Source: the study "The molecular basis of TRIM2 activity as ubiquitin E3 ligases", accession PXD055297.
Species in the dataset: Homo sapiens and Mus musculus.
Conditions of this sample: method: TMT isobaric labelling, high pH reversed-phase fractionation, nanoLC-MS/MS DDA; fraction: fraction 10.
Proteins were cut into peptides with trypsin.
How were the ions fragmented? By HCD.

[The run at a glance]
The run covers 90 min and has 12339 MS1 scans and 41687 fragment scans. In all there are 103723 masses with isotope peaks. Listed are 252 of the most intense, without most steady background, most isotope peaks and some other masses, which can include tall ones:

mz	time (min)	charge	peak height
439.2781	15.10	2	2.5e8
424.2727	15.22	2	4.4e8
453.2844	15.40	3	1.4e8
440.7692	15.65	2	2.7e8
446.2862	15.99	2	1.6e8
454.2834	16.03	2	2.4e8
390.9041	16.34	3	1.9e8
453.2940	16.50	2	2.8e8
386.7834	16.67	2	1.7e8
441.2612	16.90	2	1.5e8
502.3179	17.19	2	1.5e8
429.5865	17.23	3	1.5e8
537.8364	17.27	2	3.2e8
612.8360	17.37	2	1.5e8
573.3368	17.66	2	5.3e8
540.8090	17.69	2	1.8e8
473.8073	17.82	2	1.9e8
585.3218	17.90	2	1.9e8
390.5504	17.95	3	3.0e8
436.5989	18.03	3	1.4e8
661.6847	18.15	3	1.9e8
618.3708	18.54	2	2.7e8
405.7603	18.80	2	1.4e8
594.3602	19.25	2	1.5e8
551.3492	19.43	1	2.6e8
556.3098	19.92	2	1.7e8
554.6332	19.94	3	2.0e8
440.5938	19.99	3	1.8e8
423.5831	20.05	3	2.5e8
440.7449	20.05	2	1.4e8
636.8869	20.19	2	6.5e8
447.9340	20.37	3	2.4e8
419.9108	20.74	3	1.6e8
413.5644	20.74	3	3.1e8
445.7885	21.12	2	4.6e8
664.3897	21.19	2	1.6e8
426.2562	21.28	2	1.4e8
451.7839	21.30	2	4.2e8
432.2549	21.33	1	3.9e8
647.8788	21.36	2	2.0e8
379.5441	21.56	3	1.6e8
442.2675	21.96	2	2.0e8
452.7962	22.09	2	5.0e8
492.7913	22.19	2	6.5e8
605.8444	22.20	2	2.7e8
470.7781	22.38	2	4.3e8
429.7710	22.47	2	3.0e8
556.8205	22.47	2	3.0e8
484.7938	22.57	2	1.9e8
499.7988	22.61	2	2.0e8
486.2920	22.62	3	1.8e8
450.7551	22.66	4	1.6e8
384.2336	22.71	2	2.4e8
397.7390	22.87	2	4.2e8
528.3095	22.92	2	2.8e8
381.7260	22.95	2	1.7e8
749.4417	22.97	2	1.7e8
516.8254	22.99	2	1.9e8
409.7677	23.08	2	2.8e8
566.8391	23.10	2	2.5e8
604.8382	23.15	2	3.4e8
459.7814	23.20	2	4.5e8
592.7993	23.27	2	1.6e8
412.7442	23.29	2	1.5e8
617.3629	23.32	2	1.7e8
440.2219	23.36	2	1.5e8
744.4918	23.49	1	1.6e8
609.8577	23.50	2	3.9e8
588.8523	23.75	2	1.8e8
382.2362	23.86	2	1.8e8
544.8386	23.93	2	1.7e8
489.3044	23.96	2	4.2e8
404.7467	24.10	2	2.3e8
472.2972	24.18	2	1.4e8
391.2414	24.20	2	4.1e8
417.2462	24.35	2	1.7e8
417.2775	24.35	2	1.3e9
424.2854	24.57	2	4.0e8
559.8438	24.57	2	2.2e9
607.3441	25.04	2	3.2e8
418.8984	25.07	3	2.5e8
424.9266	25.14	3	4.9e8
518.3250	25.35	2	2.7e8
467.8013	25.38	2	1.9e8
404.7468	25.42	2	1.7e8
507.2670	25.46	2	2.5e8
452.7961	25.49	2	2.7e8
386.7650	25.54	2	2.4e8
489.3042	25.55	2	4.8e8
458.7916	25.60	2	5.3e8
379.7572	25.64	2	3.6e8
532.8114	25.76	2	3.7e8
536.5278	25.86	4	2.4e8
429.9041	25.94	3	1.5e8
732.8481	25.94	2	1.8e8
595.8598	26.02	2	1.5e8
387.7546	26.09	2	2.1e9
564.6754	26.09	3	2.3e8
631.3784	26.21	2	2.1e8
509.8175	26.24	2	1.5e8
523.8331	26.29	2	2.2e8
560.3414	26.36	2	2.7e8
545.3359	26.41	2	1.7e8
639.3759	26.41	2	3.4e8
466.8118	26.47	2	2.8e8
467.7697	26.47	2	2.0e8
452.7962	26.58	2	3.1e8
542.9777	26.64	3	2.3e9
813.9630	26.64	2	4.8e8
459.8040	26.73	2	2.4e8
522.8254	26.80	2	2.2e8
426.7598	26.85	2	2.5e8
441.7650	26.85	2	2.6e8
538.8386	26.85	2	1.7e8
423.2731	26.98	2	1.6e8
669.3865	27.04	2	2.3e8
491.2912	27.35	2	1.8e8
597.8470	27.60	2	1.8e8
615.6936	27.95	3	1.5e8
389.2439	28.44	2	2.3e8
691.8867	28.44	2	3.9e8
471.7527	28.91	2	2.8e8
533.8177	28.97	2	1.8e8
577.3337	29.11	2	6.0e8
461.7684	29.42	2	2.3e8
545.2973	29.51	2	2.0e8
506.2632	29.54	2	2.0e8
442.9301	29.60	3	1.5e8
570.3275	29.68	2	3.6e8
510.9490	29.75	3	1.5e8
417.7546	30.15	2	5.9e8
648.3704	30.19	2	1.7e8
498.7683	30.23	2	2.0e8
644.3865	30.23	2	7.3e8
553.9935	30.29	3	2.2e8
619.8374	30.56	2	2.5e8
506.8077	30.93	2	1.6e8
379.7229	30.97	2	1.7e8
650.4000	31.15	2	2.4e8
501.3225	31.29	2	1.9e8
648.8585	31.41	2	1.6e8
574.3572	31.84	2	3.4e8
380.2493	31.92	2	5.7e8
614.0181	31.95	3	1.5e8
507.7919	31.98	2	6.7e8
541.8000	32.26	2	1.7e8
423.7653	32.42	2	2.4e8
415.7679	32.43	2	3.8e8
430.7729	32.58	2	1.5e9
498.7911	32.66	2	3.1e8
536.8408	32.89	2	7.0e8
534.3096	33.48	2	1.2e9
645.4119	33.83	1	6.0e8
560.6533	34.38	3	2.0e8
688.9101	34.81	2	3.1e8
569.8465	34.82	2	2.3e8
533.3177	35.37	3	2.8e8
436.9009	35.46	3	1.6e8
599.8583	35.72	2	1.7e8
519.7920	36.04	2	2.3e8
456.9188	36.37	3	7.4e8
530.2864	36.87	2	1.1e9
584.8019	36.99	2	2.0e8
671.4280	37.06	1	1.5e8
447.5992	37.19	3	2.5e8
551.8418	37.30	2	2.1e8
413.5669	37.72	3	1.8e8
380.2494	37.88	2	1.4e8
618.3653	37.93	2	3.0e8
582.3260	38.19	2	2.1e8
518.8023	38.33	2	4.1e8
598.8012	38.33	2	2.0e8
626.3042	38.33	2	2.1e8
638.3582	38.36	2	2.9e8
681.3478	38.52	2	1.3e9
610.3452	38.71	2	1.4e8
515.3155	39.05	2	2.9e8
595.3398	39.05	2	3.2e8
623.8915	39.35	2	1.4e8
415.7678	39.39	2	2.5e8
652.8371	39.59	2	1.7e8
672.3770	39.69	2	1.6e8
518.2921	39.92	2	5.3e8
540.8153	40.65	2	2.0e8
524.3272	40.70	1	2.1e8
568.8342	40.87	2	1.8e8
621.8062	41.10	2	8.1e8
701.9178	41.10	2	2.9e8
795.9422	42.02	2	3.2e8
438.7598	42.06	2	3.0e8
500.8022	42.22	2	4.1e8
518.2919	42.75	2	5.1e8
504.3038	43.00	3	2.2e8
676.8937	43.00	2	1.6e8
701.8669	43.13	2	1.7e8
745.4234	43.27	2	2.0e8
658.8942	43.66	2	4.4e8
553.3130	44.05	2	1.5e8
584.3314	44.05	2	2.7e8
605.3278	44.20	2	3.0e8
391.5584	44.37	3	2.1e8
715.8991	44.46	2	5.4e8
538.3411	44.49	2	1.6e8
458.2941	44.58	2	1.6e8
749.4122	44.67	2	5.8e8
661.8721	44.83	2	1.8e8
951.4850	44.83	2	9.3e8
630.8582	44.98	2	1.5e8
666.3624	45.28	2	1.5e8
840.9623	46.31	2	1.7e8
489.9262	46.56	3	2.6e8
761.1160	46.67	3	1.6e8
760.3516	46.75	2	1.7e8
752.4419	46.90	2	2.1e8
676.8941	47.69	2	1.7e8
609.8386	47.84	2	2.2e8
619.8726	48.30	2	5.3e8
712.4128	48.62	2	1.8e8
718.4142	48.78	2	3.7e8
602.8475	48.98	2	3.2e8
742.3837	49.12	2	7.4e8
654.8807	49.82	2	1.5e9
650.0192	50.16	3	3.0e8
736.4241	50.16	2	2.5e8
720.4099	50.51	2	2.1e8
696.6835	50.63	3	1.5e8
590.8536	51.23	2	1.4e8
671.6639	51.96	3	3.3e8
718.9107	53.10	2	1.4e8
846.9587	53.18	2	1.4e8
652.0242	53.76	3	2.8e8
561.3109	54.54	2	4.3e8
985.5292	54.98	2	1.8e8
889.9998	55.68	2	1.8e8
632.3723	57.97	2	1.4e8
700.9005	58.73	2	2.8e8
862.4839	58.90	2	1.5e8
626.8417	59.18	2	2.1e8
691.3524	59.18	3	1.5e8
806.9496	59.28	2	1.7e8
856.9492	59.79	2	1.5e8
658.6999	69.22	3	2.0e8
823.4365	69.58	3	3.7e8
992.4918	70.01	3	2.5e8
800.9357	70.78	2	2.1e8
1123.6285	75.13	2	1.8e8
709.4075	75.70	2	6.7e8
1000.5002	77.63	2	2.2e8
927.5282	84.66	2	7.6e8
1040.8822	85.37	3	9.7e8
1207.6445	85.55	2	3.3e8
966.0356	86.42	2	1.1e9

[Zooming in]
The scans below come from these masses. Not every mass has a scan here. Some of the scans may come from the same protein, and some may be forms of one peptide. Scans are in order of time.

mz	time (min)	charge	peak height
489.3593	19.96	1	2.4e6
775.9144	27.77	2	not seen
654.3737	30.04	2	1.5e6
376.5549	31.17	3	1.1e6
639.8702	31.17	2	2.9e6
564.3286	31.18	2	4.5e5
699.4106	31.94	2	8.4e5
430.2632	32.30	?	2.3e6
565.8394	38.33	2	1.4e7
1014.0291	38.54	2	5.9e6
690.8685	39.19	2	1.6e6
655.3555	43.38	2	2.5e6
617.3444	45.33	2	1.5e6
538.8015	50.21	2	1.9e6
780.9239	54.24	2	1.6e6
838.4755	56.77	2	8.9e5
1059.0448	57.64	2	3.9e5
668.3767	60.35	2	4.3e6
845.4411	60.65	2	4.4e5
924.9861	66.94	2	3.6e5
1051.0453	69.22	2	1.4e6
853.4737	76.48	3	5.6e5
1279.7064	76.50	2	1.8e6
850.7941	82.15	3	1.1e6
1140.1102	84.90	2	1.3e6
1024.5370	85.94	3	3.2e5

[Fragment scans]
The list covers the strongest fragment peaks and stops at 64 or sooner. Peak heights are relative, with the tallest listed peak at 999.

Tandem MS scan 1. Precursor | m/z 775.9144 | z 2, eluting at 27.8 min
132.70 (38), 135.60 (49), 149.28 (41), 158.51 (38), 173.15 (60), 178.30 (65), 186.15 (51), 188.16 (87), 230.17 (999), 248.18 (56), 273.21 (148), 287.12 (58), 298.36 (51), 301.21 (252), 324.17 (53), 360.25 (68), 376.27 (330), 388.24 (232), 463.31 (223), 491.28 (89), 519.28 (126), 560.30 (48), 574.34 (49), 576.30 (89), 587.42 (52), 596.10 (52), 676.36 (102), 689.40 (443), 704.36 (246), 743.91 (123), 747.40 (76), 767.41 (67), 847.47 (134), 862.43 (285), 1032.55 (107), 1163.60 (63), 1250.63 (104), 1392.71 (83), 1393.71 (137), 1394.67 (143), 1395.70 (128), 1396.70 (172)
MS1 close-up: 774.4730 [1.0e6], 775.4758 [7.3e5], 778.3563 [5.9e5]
Identified fragments:
y1	376.27
y2	463.31
y4	689.40
y6	847.47
y8	1032.55
y9	1163.60
y10	1250.63
b1	301.21
b2	388.24
b3	519.28
b4	576.30
b5	704.36
b7	862.43
y3-H2O	574.34
a1	273.21
a2	360.25
a3	491.28
a5	676.36
whole tag	230.17
Peptide candidates:
1) [TMT6plex]-ASMGQASPESK[TMT6plex] - 99%

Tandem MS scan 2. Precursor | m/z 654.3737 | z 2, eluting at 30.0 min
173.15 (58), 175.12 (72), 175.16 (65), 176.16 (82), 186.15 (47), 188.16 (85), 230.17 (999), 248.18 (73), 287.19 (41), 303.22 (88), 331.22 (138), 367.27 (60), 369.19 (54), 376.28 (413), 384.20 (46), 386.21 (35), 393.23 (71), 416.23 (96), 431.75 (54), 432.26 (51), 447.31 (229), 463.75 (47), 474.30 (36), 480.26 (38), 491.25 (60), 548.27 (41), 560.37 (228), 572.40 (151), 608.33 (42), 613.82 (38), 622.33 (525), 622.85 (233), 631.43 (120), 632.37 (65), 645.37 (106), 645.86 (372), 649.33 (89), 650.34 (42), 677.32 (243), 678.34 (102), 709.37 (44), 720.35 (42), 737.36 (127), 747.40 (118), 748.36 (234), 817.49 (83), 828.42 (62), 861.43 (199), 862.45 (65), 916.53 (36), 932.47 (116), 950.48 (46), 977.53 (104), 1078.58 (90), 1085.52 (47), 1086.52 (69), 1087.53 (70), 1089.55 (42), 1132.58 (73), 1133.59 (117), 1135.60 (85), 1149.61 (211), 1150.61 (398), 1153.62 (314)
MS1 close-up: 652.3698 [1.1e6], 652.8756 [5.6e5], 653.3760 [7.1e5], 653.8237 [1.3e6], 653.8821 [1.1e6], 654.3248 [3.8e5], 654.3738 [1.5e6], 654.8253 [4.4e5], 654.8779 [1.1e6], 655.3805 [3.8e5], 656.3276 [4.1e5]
Identified fragments:
y1	376.28
y2	447.31
y4	631.43
y6	817.49
y7	977.53
b1	331.22
b2	491.25
b3	548.27
b4	677.32
b5	748.36
b6	861.43
b7	932.47
y7-H2O++	480.26
a1	303.22
a5	720.35
precursor-H2O++	645.37
precursor-NH3++	645.86
whole tag	230.17
Peptide candidates:
1) [TMT6plex]-TC[Carbamidomethyl]GEAIAK[TMT6plex] - 99%

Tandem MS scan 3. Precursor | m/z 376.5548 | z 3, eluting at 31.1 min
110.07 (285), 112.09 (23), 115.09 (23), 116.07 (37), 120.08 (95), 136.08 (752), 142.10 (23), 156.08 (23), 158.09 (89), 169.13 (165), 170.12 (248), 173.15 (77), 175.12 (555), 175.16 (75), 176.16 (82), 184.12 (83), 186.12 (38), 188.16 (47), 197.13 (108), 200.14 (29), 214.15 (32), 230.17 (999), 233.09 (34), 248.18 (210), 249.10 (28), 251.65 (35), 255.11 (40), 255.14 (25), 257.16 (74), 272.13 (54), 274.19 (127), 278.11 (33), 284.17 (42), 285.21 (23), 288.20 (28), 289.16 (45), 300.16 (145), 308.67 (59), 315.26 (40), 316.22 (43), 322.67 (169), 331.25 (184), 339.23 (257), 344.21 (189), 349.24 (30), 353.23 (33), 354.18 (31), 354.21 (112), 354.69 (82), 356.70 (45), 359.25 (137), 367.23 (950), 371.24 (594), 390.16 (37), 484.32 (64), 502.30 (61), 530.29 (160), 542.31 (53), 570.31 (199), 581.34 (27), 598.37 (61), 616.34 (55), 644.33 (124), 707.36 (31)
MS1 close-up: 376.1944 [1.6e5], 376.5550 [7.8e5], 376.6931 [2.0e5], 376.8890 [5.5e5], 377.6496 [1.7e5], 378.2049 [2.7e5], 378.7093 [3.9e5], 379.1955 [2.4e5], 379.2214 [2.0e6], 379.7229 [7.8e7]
Identified fragments:
y1	175.12
y2	274.19
y3	371.24
y3++	186.12
y4	484.32
y5	598.37
b1	367.23
b1++	184.12
b2	530.29
b3	644.33
b3++	322.67
y1-NH3	158.09
y2-NH3	257.16
y3-H2O	353.23
y3-NH3	354.21
y5-NH3	581.34
a1	339.23
a2	502.30
a3	616.34
PV-CO internal	169.13
PV internal	197.13
YN internal	278.11
H immonium	110.07
R-NH3 immonium	112.09
Y immonium	136.08
whole tag	230.17
Peptide candidates:
1) [TMT6plex]-HYNIPVR - 99%

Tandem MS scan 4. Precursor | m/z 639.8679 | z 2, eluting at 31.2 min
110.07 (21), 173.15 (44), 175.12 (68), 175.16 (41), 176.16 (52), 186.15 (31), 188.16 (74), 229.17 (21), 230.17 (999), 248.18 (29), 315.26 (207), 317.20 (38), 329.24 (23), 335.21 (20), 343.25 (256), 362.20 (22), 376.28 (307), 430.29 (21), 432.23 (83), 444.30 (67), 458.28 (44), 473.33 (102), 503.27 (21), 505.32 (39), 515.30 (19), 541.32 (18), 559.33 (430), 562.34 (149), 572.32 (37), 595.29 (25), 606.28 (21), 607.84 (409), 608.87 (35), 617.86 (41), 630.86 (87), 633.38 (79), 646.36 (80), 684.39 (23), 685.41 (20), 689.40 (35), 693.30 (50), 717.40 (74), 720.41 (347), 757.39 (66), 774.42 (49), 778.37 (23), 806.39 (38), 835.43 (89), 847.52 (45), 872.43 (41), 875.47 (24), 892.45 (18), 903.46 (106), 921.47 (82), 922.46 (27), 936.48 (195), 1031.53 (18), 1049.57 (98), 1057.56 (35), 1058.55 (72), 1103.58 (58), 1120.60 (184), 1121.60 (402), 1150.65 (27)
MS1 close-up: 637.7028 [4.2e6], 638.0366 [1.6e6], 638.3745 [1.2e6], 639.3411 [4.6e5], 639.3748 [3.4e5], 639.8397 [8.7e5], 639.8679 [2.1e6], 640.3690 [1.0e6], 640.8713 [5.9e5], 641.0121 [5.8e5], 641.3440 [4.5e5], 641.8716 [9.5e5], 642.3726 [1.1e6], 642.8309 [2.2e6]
Identified fragments:
y1	376.28
y2	505.32
y3	562.34
y4	633.38
y5	720.41
y6	835.43
y7	936.48
b1	343.25
b2	444.30
b3	559.33
b4	646.36
b5	717.40
b6	774.42
b7	903.46
b3-H2O	541.32
a1	315.26
a5	689.40
a7	875.47
precursor-H2O++	630.86
whole tag	230.17
Peptide candidates:
1) [TMT6plex]-LTDSAGEK[TMT6plex] - 99%

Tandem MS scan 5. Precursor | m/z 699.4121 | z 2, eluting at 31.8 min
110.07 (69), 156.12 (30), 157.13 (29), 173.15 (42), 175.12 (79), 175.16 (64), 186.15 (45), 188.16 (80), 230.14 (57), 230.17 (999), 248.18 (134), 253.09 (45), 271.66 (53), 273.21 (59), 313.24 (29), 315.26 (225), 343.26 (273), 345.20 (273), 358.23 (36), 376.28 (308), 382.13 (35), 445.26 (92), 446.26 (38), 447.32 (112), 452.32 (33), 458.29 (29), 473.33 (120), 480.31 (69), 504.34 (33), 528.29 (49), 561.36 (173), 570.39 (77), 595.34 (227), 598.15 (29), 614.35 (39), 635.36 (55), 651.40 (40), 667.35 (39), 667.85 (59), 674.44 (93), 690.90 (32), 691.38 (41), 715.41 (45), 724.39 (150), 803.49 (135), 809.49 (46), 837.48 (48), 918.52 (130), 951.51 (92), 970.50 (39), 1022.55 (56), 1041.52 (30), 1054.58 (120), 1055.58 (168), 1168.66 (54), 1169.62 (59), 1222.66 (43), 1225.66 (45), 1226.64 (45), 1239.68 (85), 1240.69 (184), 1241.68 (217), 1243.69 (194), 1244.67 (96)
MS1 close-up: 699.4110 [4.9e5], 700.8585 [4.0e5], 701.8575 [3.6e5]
Identified fragments:
y1	376.28
y2	447.32
y3	561.36
y4	674.44
y5	803.49
y6	918.52
y7	1055.58
y7++	528.29
b1	343.26
b2	480.31
b3	595.34
b4	724.39
b5	837.48
b6	951.51
b7	1022.55
a1	315.26
a2	452.32
precursor-NH3++	690.90
H immonium	110.07
whole tag	230.17
Peptide candidates:
1) [TMT6plex]-LHDEINAK[TMT6plex] - 99%

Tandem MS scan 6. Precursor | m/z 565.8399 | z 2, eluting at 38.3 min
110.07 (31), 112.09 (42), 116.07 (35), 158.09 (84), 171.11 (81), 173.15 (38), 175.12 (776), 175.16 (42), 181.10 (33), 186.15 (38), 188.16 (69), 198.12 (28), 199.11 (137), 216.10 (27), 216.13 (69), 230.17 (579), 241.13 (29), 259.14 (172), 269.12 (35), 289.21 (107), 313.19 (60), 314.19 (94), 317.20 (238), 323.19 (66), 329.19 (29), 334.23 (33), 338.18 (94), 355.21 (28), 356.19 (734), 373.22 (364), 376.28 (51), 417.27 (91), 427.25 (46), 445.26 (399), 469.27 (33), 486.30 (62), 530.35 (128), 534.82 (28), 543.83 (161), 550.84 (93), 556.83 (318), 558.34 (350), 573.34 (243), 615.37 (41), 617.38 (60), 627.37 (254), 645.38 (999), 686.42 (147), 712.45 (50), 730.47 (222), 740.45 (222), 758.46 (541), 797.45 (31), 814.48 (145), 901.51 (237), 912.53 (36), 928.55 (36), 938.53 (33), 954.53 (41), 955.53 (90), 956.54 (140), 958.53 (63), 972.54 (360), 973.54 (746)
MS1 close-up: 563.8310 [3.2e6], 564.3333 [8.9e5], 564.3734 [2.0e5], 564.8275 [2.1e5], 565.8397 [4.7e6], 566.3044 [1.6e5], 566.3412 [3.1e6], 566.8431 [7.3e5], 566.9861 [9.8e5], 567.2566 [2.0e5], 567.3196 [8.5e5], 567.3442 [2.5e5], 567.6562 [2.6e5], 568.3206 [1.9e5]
Identified fragments:
y1	175.12
y3	373.22
y4	486.30
y5	573.34
y6	686.42
y7	814.48
b1	317.20
b2	445.26
b3	558.34
b4	645.38
b5	758.46
y1-NH3	158.09
y2-NH3	259.14
y3-H2O	355.21
y3-NH3	356.19
y4-NH3	469.27
y7-NH3	797.45
b2-H2O	427.25
b4-H2O	627.37
b5-H2O	740.45
a1	289.21
a2	417.27
a3	530.35
a4	617.38
a5	730.47
precursor-H2O++	556.83
PT-CO internal	171.11
PT-H2O internal	181.10
PT internal	199.11
R-NH3 immonium	112.09
whole tag	230.17
Peptide candidates:
1) [TMT6plex]-SQISIPTR - 99%

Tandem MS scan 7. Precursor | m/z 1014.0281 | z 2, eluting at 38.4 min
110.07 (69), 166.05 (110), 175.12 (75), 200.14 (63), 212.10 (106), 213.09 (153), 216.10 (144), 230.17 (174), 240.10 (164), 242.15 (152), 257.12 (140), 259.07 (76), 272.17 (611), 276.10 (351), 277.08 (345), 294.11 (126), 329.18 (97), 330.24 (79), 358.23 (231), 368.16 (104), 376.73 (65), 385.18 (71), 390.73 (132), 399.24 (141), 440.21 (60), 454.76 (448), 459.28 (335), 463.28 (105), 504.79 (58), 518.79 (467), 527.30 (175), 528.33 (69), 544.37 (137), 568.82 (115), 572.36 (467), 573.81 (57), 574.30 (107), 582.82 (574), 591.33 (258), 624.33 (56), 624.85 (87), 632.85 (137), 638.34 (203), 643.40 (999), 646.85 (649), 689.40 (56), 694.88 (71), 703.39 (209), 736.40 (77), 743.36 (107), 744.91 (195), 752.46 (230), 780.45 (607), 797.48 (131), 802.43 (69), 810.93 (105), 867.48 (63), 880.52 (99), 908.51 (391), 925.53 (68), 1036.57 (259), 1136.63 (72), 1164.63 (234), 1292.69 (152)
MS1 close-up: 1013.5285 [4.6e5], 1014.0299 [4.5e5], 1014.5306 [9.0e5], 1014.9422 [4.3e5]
Identified fragments:
y1	166.05
y2	294.11
b1	358.23
b2	459.28
b3	572.36
b4	643.40
b5	780.45
b6	908.51
b7	1036.57
b7++	518.79
b8	1164.63
b8++	582.82
b9	1292.69
b9++	646.85
b10++	703.39
b12++	810.93
b13++	867.48
y2-H2O	276.10
y2-NH3	277.08
b8-H2O++	573.81
b8-NH3++	574.30
b9-NH3++	638.34
b10-NH3++	694.88
b11-H2O++	744.91
b12-NH3++	802.43
a1	330.24
a3	544.37
a5	752.46
a6	880.52
a8	1136.63
TN internal	216.10
QL internal	242.15
QQ internal	257.12
LTN internal	329.18
QQQ internal	385.18
H immonium	110.07
whole tag	230.17
Peptide candidates:
1) [TMT6plex]-QTIAHQQQQLTNLQM[Oxidation] - 99%

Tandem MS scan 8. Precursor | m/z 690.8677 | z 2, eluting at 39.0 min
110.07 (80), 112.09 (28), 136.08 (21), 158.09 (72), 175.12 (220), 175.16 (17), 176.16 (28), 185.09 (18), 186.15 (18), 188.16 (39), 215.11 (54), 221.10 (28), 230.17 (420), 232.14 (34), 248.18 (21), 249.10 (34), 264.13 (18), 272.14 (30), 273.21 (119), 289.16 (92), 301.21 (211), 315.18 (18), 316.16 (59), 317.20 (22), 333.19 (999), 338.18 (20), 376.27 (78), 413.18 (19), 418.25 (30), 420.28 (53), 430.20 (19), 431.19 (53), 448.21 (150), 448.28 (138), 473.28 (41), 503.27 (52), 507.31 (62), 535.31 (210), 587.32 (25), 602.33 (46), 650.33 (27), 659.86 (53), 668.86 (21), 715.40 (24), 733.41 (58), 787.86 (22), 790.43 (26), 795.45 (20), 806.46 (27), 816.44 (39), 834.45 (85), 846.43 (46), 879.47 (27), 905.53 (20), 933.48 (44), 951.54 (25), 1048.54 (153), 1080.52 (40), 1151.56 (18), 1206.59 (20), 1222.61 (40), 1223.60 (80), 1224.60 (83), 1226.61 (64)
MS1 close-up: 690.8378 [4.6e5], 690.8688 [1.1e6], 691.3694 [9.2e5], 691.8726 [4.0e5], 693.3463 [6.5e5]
Identified fragments: no ion series assigned
Peptide candidates: none found

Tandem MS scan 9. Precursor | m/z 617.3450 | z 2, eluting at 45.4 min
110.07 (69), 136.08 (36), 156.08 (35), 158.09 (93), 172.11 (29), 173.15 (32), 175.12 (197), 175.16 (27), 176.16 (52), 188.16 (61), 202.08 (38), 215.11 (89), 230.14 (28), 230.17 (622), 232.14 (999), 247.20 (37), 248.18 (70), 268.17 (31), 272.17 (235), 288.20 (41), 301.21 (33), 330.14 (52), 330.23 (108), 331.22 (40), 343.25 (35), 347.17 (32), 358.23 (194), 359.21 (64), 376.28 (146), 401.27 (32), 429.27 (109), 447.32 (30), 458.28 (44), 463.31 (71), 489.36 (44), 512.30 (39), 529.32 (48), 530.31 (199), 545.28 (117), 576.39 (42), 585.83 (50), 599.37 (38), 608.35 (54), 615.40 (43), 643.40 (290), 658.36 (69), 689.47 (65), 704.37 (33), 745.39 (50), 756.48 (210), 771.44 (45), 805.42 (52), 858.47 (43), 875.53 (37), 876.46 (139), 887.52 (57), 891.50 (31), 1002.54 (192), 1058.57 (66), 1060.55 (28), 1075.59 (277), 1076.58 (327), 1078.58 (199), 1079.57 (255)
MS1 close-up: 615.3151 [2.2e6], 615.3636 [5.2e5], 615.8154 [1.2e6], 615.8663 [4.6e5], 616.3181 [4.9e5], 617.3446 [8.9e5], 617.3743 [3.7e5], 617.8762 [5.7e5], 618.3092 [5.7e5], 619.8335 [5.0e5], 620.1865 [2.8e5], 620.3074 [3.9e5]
Identified fragments:
y1	175.12
y2	232.14
y3	347.17
y6	704.37
y7	805.42
y8	876.46
b1	358.23
b2	429.27
b3	530.31
b4	643.40
b5	756.48
b6	887.52
b7	1002.54
y1-NH3	158.09
y2-NH3	215.11
y3-NH3	330.14
b3-H2O	512.30
a1	330.23
a2	401.27
a4	615.40
whole tag	230.17
Peptide candidates:
1) [TMT6plex]-QATLLMDGR - 99%

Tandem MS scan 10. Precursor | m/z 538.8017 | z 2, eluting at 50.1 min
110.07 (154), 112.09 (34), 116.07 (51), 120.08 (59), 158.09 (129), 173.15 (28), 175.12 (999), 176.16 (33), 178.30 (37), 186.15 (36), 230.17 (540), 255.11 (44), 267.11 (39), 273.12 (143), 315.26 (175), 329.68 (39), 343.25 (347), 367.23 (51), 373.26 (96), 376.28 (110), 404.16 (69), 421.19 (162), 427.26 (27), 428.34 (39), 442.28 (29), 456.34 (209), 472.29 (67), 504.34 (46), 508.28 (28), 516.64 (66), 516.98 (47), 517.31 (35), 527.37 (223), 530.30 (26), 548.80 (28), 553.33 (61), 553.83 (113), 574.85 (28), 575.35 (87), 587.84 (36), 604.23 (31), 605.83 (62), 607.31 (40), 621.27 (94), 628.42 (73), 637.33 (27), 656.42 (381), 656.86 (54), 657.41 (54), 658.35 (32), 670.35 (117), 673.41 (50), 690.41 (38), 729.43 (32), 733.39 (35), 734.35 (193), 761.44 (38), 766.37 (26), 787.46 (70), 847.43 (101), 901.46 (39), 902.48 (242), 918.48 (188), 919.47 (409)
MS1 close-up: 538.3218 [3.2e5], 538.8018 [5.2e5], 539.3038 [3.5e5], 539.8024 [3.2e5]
Identified fragments:
y1	175.12
y3	421.19
y5	621.27
y6	734.35
b1	343.25
b2	456.34
b3	527.37
b4	656.42
b5	787.46
b6	902.48
y1-NH3	158.09
y2-NH3	273.12
y3-NH3	404.16
y5-NH3	604.23
a1	315.26
a2	428.34
a4	628.42
R-NH3 immonium	112.09
whole tag	230.17
Peptide candidates:
1) [TMT6plex]-LIAEMDR - 99%

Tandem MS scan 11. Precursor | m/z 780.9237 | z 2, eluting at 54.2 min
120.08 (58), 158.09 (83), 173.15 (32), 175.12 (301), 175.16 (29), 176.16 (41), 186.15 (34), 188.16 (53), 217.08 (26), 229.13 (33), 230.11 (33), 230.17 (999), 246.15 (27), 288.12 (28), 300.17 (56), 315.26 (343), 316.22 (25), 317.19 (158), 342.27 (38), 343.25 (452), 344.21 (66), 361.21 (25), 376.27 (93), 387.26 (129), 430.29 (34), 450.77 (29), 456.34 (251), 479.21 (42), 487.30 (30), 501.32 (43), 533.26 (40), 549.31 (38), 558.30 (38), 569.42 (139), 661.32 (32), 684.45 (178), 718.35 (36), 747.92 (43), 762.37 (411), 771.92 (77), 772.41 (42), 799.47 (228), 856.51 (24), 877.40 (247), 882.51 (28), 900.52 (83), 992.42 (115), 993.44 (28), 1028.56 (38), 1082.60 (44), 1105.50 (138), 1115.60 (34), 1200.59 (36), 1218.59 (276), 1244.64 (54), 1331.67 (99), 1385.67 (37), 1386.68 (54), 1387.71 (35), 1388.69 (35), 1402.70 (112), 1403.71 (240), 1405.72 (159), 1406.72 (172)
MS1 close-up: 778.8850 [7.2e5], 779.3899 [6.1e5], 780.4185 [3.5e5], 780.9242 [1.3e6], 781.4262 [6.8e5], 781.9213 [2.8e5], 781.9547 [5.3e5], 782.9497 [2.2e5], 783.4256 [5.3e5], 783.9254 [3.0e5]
Identified fragments:
y1	175.12
y2	246.15
y3	317.19
y5	533.26
y6	661.32
y7	762.37
y8	877.40
y9	992.42
y10	1105.50
y11	1218.59
b1	343.25
b2	456.34
b3	569.42
b4	684.45
b5	799.47
b6	900.52
b7	1028.56
b8	1115.60
b9	1244.64
y1-NH3	158.09
y2-NH3	229.13
y3-NH3	300.17
y11-H2O	1200.59
b6-H2O	882.51
a1	315.26
precursor-H2O++	771.92
precursor-NH3++	772.41
DT internal	217.08
TQ internal	230.11
SEA internal	288.12
whole tag	230.17
Peptide candidates:
1) [TMT6plex]-ILLDDTQSEAAR - 99%

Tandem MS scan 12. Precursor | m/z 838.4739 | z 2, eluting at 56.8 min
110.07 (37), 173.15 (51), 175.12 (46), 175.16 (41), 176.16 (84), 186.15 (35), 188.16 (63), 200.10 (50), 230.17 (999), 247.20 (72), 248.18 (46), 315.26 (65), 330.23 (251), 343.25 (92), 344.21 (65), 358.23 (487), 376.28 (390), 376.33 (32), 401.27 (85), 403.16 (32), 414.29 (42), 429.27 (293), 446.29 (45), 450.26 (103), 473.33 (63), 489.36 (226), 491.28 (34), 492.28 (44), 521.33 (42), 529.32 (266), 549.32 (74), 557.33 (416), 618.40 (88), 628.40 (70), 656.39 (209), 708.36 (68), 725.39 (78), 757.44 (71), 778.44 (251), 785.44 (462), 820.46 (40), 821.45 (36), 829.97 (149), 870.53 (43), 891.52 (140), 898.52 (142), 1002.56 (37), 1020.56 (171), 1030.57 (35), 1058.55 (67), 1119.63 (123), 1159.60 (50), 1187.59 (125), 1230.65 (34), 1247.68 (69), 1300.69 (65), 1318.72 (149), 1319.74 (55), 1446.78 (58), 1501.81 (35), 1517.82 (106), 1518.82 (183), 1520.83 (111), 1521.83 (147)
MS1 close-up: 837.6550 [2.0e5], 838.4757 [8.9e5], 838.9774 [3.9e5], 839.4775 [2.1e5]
Identified fragments:
y1	376.28
y2	489.36
y3	618.40
y4	778.44
y5	891.52
y6	1020.56
y7	1119.63
y8	1247.68
y9	1318.72
b1	358.23
b2	429.27
b3	557.33
b4	656.39
b5	785.44
b6	898.52
b7	1058.55
b8	1187.59
y6-H2O	1002.56
y8-NH3	1230.65
a1	330.23
a2	401.27
a4	628.40
a5	757.44
a6	870.53
a8	1159.60
precursor-NH3++	829.97
AQ internal	200.10
EIC[Carbamidomethyl] internal	403.16
whole tag	230.17
Peptide candidates:
1) [TMT6plex]-QAQVEIC[Carbamidomethyl]ELK[TMT6plex] - 99%

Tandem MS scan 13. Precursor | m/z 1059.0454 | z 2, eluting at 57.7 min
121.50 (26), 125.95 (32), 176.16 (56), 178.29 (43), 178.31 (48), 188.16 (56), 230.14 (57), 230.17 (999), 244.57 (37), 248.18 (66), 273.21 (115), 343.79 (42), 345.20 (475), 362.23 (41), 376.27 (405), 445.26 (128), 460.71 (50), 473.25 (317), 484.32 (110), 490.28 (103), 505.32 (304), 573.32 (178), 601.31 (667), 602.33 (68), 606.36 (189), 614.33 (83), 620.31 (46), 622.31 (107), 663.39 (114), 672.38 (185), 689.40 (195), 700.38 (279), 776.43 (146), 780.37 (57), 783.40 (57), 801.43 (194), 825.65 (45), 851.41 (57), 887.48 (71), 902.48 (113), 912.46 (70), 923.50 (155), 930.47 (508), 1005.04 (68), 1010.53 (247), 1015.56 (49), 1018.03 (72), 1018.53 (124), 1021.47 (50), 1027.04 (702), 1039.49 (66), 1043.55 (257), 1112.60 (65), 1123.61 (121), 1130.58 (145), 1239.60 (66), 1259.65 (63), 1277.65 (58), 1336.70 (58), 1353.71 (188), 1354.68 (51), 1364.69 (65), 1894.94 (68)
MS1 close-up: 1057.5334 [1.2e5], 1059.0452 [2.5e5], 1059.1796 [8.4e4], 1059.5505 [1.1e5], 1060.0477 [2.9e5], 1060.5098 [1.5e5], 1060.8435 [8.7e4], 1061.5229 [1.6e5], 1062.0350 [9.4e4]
Identified fragments:
y1	376.27
y2	505.32
y3	606.36
b1	345.20
b2	473.25
b3	601.31
b4	700.38
b5	801.43
b6	930.47
b7	1043.55
b8	1130.58
b9	1277.65
b10	1364.69
y4-CH4SO	689.40
y5-CH4SO	776.43
y6-CH4SO	923.50
y7-CH4SO	1010.53
y10-CH4SO	1353.71
b6-H2O	912.46
b9-H2O	1259.65
a2	445.26
a3	573.32
a4	672.38
a6	902.48
a7	1015.56
precursor-CH4SO++	1027.04
whole tag	230.17
Peptide candidates:
1) [TMT6plex]-DQQVTELSFSM[Oxidation]TEK[TMT6plex] - 75%
2) [TMT6plex]-DQQVTEISFSM[Oxidation]TEK[TMT6plex] - 25%
The sequence fits with Ile and with Leu.

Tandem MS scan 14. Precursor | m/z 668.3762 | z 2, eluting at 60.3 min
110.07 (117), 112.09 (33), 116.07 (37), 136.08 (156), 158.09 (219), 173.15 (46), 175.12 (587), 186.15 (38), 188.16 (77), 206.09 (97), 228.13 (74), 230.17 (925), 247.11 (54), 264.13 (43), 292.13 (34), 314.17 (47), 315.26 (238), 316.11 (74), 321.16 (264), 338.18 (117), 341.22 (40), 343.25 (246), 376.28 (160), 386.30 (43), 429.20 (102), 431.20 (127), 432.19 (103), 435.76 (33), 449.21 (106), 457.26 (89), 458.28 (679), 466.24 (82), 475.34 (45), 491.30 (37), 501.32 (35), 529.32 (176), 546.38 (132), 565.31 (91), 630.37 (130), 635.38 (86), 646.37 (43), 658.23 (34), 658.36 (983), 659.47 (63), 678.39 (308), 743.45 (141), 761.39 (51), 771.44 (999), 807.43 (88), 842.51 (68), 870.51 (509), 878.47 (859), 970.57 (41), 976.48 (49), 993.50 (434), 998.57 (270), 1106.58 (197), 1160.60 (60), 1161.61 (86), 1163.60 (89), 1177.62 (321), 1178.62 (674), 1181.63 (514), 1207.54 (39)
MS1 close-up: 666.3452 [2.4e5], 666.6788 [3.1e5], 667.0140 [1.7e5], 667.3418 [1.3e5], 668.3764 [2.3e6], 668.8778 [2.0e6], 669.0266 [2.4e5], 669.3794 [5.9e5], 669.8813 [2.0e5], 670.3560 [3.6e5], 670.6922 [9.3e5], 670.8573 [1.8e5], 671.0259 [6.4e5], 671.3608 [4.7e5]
Identified fragments:
y1	175.12
y2	338.18
y3	466.24
y4	565.31
y5	678.39
y6	807.43
y7	878.47
y8	993.50
b1	343.25
b2	458.28
b3	529.32
b4	658.36
b5	771.44
b6	870.51
b7	998.57
y1-NH3	158.09
y2-NH3	321.16
y3-NH3	449.21
y8-NH3	976.48
a1	315.26
a3	501.32
a4	630.37
a5	743.45
a6	842.51
a7	970.57
VQ internal	228.13
QY-CO internal	264.13
QY internal	292.13
AEL internal	314.17
DAE internal	316.11
LVQ internal	341.22
DAEL internal	429.20
R-NH3 immonium	112.09
Y immonium	136.08
whole tag	230.17
Peptide candidates:
1) [TMT6plex]-LDAELVQYR - 99%

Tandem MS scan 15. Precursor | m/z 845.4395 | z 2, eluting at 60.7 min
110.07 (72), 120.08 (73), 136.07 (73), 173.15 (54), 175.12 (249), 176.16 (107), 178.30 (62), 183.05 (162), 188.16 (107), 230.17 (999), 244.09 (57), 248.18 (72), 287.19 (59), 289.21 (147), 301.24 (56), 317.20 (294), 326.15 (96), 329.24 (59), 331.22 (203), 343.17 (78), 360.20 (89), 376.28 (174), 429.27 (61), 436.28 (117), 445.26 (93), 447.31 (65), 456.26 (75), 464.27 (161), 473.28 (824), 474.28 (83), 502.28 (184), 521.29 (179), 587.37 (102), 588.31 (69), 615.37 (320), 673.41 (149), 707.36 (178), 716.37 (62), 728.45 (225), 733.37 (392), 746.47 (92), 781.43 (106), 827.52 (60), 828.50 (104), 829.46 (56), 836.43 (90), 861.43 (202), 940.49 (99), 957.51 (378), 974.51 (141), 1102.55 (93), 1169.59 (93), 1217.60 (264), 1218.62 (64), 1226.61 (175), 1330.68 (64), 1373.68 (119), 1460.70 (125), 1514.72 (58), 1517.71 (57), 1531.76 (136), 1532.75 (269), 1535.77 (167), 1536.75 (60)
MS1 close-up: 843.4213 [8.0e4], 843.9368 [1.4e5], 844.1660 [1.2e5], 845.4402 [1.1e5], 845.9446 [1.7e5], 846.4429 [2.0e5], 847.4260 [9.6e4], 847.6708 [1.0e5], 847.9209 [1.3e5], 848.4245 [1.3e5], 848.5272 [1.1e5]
Identified fragments:
y1	175.12
y3	360.20
y4	473.28
y5	588.31
y6	716.37
y7	829.46
y8	957.51
y10	1169.59
y11	1226.61
y12	1373.68
b1	317.20
b2	464.27
b3	521.29
b5	733.37
b6	861.43
b7	974.51
b9	1217.60
b10	1330.68
y3-NH3	343.17
y4-NH3	456.26
y8-NH3	940.49
a1	289.21
a2	436.28
precursor-H2O++	836.43
DQ internal	244.09
F immonium	120.08
whole tag	230.17
Peptide candidates:
1) [TMT6plex]-SFGPDQLQDLGQR - 99%

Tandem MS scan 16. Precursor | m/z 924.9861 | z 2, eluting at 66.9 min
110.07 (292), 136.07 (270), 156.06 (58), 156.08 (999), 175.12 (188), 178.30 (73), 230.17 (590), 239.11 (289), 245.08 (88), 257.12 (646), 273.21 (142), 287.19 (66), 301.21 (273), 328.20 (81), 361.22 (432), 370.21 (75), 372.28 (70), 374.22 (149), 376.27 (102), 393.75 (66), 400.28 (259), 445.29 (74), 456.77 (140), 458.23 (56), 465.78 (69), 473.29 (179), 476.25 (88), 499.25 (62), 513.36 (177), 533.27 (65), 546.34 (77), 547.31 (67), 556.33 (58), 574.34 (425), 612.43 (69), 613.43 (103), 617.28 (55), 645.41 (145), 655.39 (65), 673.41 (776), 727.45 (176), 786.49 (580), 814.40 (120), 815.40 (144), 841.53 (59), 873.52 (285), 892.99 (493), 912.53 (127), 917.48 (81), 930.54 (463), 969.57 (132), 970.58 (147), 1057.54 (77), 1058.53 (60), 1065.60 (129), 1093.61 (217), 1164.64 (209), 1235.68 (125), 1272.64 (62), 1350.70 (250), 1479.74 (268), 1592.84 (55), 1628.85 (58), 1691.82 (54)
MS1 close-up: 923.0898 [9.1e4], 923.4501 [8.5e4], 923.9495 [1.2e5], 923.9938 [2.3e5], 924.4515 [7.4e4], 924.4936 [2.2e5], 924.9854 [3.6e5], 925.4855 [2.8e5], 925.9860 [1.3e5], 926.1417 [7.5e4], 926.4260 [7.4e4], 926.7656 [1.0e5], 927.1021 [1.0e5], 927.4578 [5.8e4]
Identified fragments:
y1	156.08
y2	257.12
y3	370.21
y4	499.25
b1	287.19
b2	374.22
b3	473.29
b4	574.34
b5	673.41
b6	786.49
b7	873.52
b8	930.54
b9	1093.61
b10	1164.64
b11	1235.68
b12	1350.70
b13	1479.74
b14	1592.84
y2-H2O	239.11
b4-H2O	556.33
b5-H2O	655.39
b8-H2O	912.53
a3	445.29
a4	546.34
a5	645.41
a9	1065.60
DE internal	245.08
H immonium	110.07
Y immonium	136.07
whole tag	230.17
Peptide candidates:
1) [TMT6plex]-GSVTVLSGYAADEITH - 90%

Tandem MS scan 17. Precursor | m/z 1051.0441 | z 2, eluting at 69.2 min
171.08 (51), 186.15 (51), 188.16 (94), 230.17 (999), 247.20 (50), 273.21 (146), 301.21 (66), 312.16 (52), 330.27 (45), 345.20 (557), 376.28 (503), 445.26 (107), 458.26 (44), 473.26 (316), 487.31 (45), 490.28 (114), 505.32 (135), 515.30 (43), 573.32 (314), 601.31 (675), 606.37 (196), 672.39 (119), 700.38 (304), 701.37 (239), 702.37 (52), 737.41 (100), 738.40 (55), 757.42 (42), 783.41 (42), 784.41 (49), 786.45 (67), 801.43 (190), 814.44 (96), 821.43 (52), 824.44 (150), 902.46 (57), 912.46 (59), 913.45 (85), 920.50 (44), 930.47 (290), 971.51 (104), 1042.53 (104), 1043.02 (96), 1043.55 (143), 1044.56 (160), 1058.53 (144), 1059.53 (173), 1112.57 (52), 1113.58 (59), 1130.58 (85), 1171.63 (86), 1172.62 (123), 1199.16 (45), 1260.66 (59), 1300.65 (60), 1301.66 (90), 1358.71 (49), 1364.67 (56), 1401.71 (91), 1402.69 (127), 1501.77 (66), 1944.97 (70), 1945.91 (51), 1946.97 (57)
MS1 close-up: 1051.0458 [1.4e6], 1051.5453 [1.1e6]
Identified fragments:
y1	376.28
y2	505.32
y3	606.37
y4	737.41
y5	824.44
y6	971.51
y7	1058.53
y8	1171.63
y9	1300.65
y10	1401.71
b1	345.20
b2	473.26
b3	601.31
b4	700.38
b5	801.43
b6	930.47
b7	1043.55
b8	1130.58
b10	1364.67
y2-H2O	487.31
b5-H2O	783.41
b5-NH3	784.41
b6-H2O	912.46
b6-NH3	913.45
b8-H2O	1112.57
a2	445.26
a3	573.32
a4	672.39
precursor-NH3++	1042.53
whole tag	230.17
b7 isotope	1044.56
y7 isotope	1059.53
b8-H2O isotope	1113.58
y9 isotope	1301.66
Peptide candidates:
1) [TMT6plex]-DQQVTELSFSMTEK[TMT6plex] - 75%
2) [TMT6plex]-DQQVTEISFSMTEK[TMT6plex] - 25%
The sequence fits with Ile and with Leu.

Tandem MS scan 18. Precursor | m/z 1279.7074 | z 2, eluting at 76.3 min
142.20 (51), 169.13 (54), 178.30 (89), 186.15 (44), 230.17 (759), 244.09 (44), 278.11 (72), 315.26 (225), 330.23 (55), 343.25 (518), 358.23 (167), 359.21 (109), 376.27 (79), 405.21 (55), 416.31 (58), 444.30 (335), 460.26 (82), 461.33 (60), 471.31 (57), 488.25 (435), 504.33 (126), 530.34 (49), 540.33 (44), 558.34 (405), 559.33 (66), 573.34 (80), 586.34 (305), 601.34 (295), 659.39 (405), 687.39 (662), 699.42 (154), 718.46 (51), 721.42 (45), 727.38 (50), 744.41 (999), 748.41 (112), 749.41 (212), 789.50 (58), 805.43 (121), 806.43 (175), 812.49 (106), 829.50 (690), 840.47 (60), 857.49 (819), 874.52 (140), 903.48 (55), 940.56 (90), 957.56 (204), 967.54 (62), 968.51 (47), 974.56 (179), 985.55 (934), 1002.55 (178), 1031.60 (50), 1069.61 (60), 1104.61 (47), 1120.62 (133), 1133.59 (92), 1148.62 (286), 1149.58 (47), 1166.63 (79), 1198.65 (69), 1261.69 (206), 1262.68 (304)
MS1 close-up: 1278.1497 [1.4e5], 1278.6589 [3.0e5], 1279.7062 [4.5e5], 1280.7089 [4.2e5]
Identified fragments:
y1	376.27
y2	504.33
y4	718.46
y5	789.50
y7	1031.60
y9	1261.69
b1	358.23
b2	471.31
b3	586.34
b4	699.42
b6	940.56
b7	1069.61
b8	1198.65
a1	330.23
a3	558.34
whole tag	230.17
Peptide candidates:
1) [TMT6plex]-QIDLLQEEVTENQATIQK[TMT6plex] - 99%

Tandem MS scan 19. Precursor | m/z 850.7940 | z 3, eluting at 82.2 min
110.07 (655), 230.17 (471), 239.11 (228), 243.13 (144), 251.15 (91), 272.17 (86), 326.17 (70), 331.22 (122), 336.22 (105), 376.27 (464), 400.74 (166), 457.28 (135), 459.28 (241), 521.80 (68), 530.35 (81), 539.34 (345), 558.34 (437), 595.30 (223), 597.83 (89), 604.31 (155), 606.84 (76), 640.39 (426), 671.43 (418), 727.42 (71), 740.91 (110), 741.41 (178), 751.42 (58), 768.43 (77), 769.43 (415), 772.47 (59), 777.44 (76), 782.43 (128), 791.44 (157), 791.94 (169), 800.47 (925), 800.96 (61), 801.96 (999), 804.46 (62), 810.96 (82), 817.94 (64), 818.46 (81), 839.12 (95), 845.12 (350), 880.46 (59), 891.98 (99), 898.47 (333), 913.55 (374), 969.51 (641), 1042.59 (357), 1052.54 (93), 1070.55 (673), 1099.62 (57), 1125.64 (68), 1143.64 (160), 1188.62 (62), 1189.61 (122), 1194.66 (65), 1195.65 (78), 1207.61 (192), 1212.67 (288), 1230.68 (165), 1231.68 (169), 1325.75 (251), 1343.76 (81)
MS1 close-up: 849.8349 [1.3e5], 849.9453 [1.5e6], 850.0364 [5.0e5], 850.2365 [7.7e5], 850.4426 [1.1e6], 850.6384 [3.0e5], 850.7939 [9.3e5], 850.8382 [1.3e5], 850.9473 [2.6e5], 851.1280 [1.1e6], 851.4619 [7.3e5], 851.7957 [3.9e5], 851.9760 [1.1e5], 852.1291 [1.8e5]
Identified fragments:
y1	376.27
y2	539.34
y3	640.39
y4	769.43
y5	898.47
y6	969.51
y7	1070.55
y8	1207.61
y8++	604.31
b1	331.22
b2	459.28
b3	558.34
b4	671.43
b5	800.47
b6	913.55
b7	1042.59
b8	1143.64
b9	1230.68
b10	1343.76
b11++	740.91
b12++	791.44
y4-H2O	751.42
y5-H2O	880.46
y7-H2O	1052.54
y8-H2O	1189.61
y8-H2O++	595.30
b8-H2O	1125.64
b9-H2O	1212.67
b10-H2O	1325.75
b12-H2O++	782.43
b13-H2O++	817.94
a3	530.35
precursor-NH3+++	845.12
HT internal	239.11
LE internal	243.13
LH internal	251.15
H immonium	110.07
whole tag	230.17
b11++ isotope	741.41
b12++ isotope	791.94
b9 isotope	1231.68
Peptide candidates:
1) [TMT6plex]-TQVLELETSLHTAEETYK[TMT6plex] - 99%

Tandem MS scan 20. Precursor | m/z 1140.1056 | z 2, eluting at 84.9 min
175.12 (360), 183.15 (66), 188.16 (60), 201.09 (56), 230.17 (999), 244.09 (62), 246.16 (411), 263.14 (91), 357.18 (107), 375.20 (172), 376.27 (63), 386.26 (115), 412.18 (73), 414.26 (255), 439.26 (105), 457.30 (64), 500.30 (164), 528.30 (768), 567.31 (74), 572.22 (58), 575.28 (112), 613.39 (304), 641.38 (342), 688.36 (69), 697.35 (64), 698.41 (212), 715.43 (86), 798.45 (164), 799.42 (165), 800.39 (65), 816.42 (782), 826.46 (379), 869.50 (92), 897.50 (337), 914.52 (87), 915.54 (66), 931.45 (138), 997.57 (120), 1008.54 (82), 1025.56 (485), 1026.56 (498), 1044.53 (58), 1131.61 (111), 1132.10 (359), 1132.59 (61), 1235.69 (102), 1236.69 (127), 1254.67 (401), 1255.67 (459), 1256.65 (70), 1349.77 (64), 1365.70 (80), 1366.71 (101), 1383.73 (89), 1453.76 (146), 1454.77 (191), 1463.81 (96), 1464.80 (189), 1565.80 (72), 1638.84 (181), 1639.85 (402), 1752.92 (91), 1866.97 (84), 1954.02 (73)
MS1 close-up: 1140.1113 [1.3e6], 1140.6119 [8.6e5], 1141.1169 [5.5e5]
Identified fragments:
y1	175.12
y2	246.16
y3	375.20
y5	575.28
y6	688.36
y7	816.42
y8	931.45
y9	1044.53
y11	1254.67
y13	1453.76
y15	1638.84
b2	414.26
b3	528.30
b4	641.38
b5	698.41
b6	826.46
b7	897.50
b8	1025.56
b10	1235.69
b12	1463.81
y12-NH3	1365.70
b8-NH3	1008.54
a2	386.26
a3	500.30
a4	613.39
a7	869.50
a8	997.57
AE internal	201.09
DQ internal	244.09
IDQ internal	357.18
PIID internal	439.26
PIIDQ internal	567.31
whole tag	230.17
b8 isotope	1026.56
b10 isotope	1236.69
y11 isotope	1255.67
y12-NH3 isotope	1366.71
y13 isotope	1454.77
Peptide candidates:
1) [TMT6plex]-PSNIGQAQPIIDQLAEEAR - 90%

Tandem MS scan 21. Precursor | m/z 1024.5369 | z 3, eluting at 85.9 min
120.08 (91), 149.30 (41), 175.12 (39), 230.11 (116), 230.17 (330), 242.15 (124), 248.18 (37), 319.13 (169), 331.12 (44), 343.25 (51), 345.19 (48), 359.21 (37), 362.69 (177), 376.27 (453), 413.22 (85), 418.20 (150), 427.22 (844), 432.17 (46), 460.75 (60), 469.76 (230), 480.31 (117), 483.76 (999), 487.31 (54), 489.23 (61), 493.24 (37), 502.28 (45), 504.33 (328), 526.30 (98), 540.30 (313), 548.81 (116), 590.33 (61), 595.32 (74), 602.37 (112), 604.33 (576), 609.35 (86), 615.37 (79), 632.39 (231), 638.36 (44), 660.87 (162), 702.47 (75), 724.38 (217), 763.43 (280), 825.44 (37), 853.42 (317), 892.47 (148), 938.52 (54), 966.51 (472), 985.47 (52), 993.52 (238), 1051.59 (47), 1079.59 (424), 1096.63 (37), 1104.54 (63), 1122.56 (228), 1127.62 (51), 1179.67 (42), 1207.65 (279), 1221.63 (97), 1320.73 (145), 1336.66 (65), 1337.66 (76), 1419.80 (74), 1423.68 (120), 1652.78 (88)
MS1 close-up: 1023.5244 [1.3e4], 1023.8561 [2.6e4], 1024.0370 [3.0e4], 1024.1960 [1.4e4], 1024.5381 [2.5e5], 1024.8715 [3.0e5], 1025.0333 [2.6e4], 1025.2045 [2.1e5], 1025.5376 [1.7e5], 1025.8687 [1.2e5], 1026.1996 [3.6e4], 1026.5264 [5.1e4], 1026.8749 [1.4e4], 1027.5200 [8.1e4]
Identified fragments:
y1	376.27
y2	504.33
y3	632.39
y4	763.43
y5	892.47
y6	993.52
y7	1122.56
y8	1221.63
y9	1336.66
y10	1423.68
b1	343.25
b2	480.31
b3	609.35
b4	724.38
b4++	362.69
b5	853.42
b5++	427.22
b6	966.51
b6++	483.76
b7	1079.59
b7++	540.30
b8	1207.65
b8++	604.33
b9	1320.73
b9++	660.87
b10	1419.80
y2-NH3	487.31
y3-NH3	615.37
b8-H2O++	595.32
a6	938.52
a7	1051.59
TQ internal	230.11
LQ internal	242.15
QSD internal	331.12
TQSD internal	432.17
whole tag	230.17
y9 isotope	1337.66
Peptide candidates:
1) [TMT6plex]-LHEDELLQLVTQSDVETEMQQK[TMT6plex] - 99%

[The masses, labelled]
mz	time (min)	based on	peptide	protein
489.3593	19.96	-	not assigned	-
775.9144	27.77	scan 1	[TMT6plex]-ASMGQASPESK[TMT6plex]	Plxdc2
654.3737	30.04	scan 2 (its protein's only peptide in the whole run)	[TMT6plex]-TC[Carbamidomethyl]GEAIAK[TMT6plex]	Znf281 (rests on one peptide)
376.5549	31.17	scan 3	[TMT6plex]-HYNIPVR	Otulin
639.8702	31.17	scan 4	[TMT6plex]-LTDSAGEK[TMT6plex]	Ubxn6
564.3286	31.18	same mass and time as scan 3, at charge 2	[TMT6plex]-HYNIPVR	Otulin
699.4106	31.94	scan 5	[TMT6plex]-LHDEINAK[TMT6plex]	Golgb1
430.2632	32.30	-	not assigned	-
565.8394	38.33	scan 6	[TMT6plex]-SQISIPTR	Eefsec
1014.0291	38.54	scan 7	[TMT6plex]-QTIAHQQQQLTNLQM[Oxidation]	Puf60
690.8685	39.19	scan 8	not assigned	-
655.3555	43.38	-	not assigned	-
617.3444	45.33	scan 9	[TMT6plex]-QATLLMDGR	Plxdc2
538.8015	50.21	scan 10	[TMT6plex]-LIAEMDR	Golgb1
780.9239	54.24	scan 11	[TMT6plex]-ILLDDTQSEAAR	Golgb1
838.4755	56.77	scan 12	[TMT6plex]-QAQVEIC[Carbamidomethyl]ELK[TMT6plex]	Golgb1
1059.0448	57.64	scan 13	[TMT6plex]-DQQVTELSFSM[Oxidation]TEK[TMT6plex] (I or L uncertain)	Golgb1
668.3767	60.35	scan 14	[TMT6plex]-LDAELVQYR	Golgb1
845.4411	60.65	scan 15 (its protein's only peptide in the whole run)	[TMT6plex]-SFGPDQLQDLGQR	Crb2 (rests on one peptide)
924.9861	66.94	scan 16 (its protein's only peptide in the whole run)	[TMT6plex]-GSVTVLSGYAADEITH	Alkbh5 (rests on one peptide)
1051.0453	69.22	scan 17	[TMT6plex]-DQQVTELSFSMTEK[TMT6plex] (I or L uncertain)	Golgb1
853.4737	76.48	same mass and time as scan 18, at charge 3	[TMT6plex]-QIDLLQEEVTENQATIQK[TMT6plex]	Golgb1
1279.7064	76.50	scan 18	[TMT6plex]-QIDLLQEEVTENQATIQK[TMT6plex]	Golgb1
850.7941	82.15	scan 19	[TMT6plex]-TQVLELETSLHTAEETYK[TMT6plex]	Golgb1
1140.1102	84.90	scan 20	[TMT6plex]-PSNIGQAQPIIDQLAEEAR	Puf60
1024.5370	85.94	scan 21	[TMT6plex]-LHEDELLQLVTQSDVETEMQQK[TMT6plex]	Golgb1

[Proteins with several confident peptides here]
- Scans 1 and 9: 2 peptides of Plexin domain-containing protein 2 (Plxdc2, Q9DC11). These scans cover residues 80-90 and 246-254 of its 530 residues.
- Scans 5, 10, 11, 12, 13, 14, 17, 18, 19 and 21: 9 peptides of Golgb1 protein (Golgb1, B2RWW2). These scans cover residues 240-261, 692-709, 901-914, 1101-1118, 1445-1454, 1540-1546, 2070-2081, 2361-2368 and 2517-2525 of its 3238 residues.
- Scans 7 and 20: 2 peptides of Poly(U)-binding-splicing factor PUF60 (Puf60, Q3UEB3). These scans cover residues 91-105 and 210-228 of its 564 residues.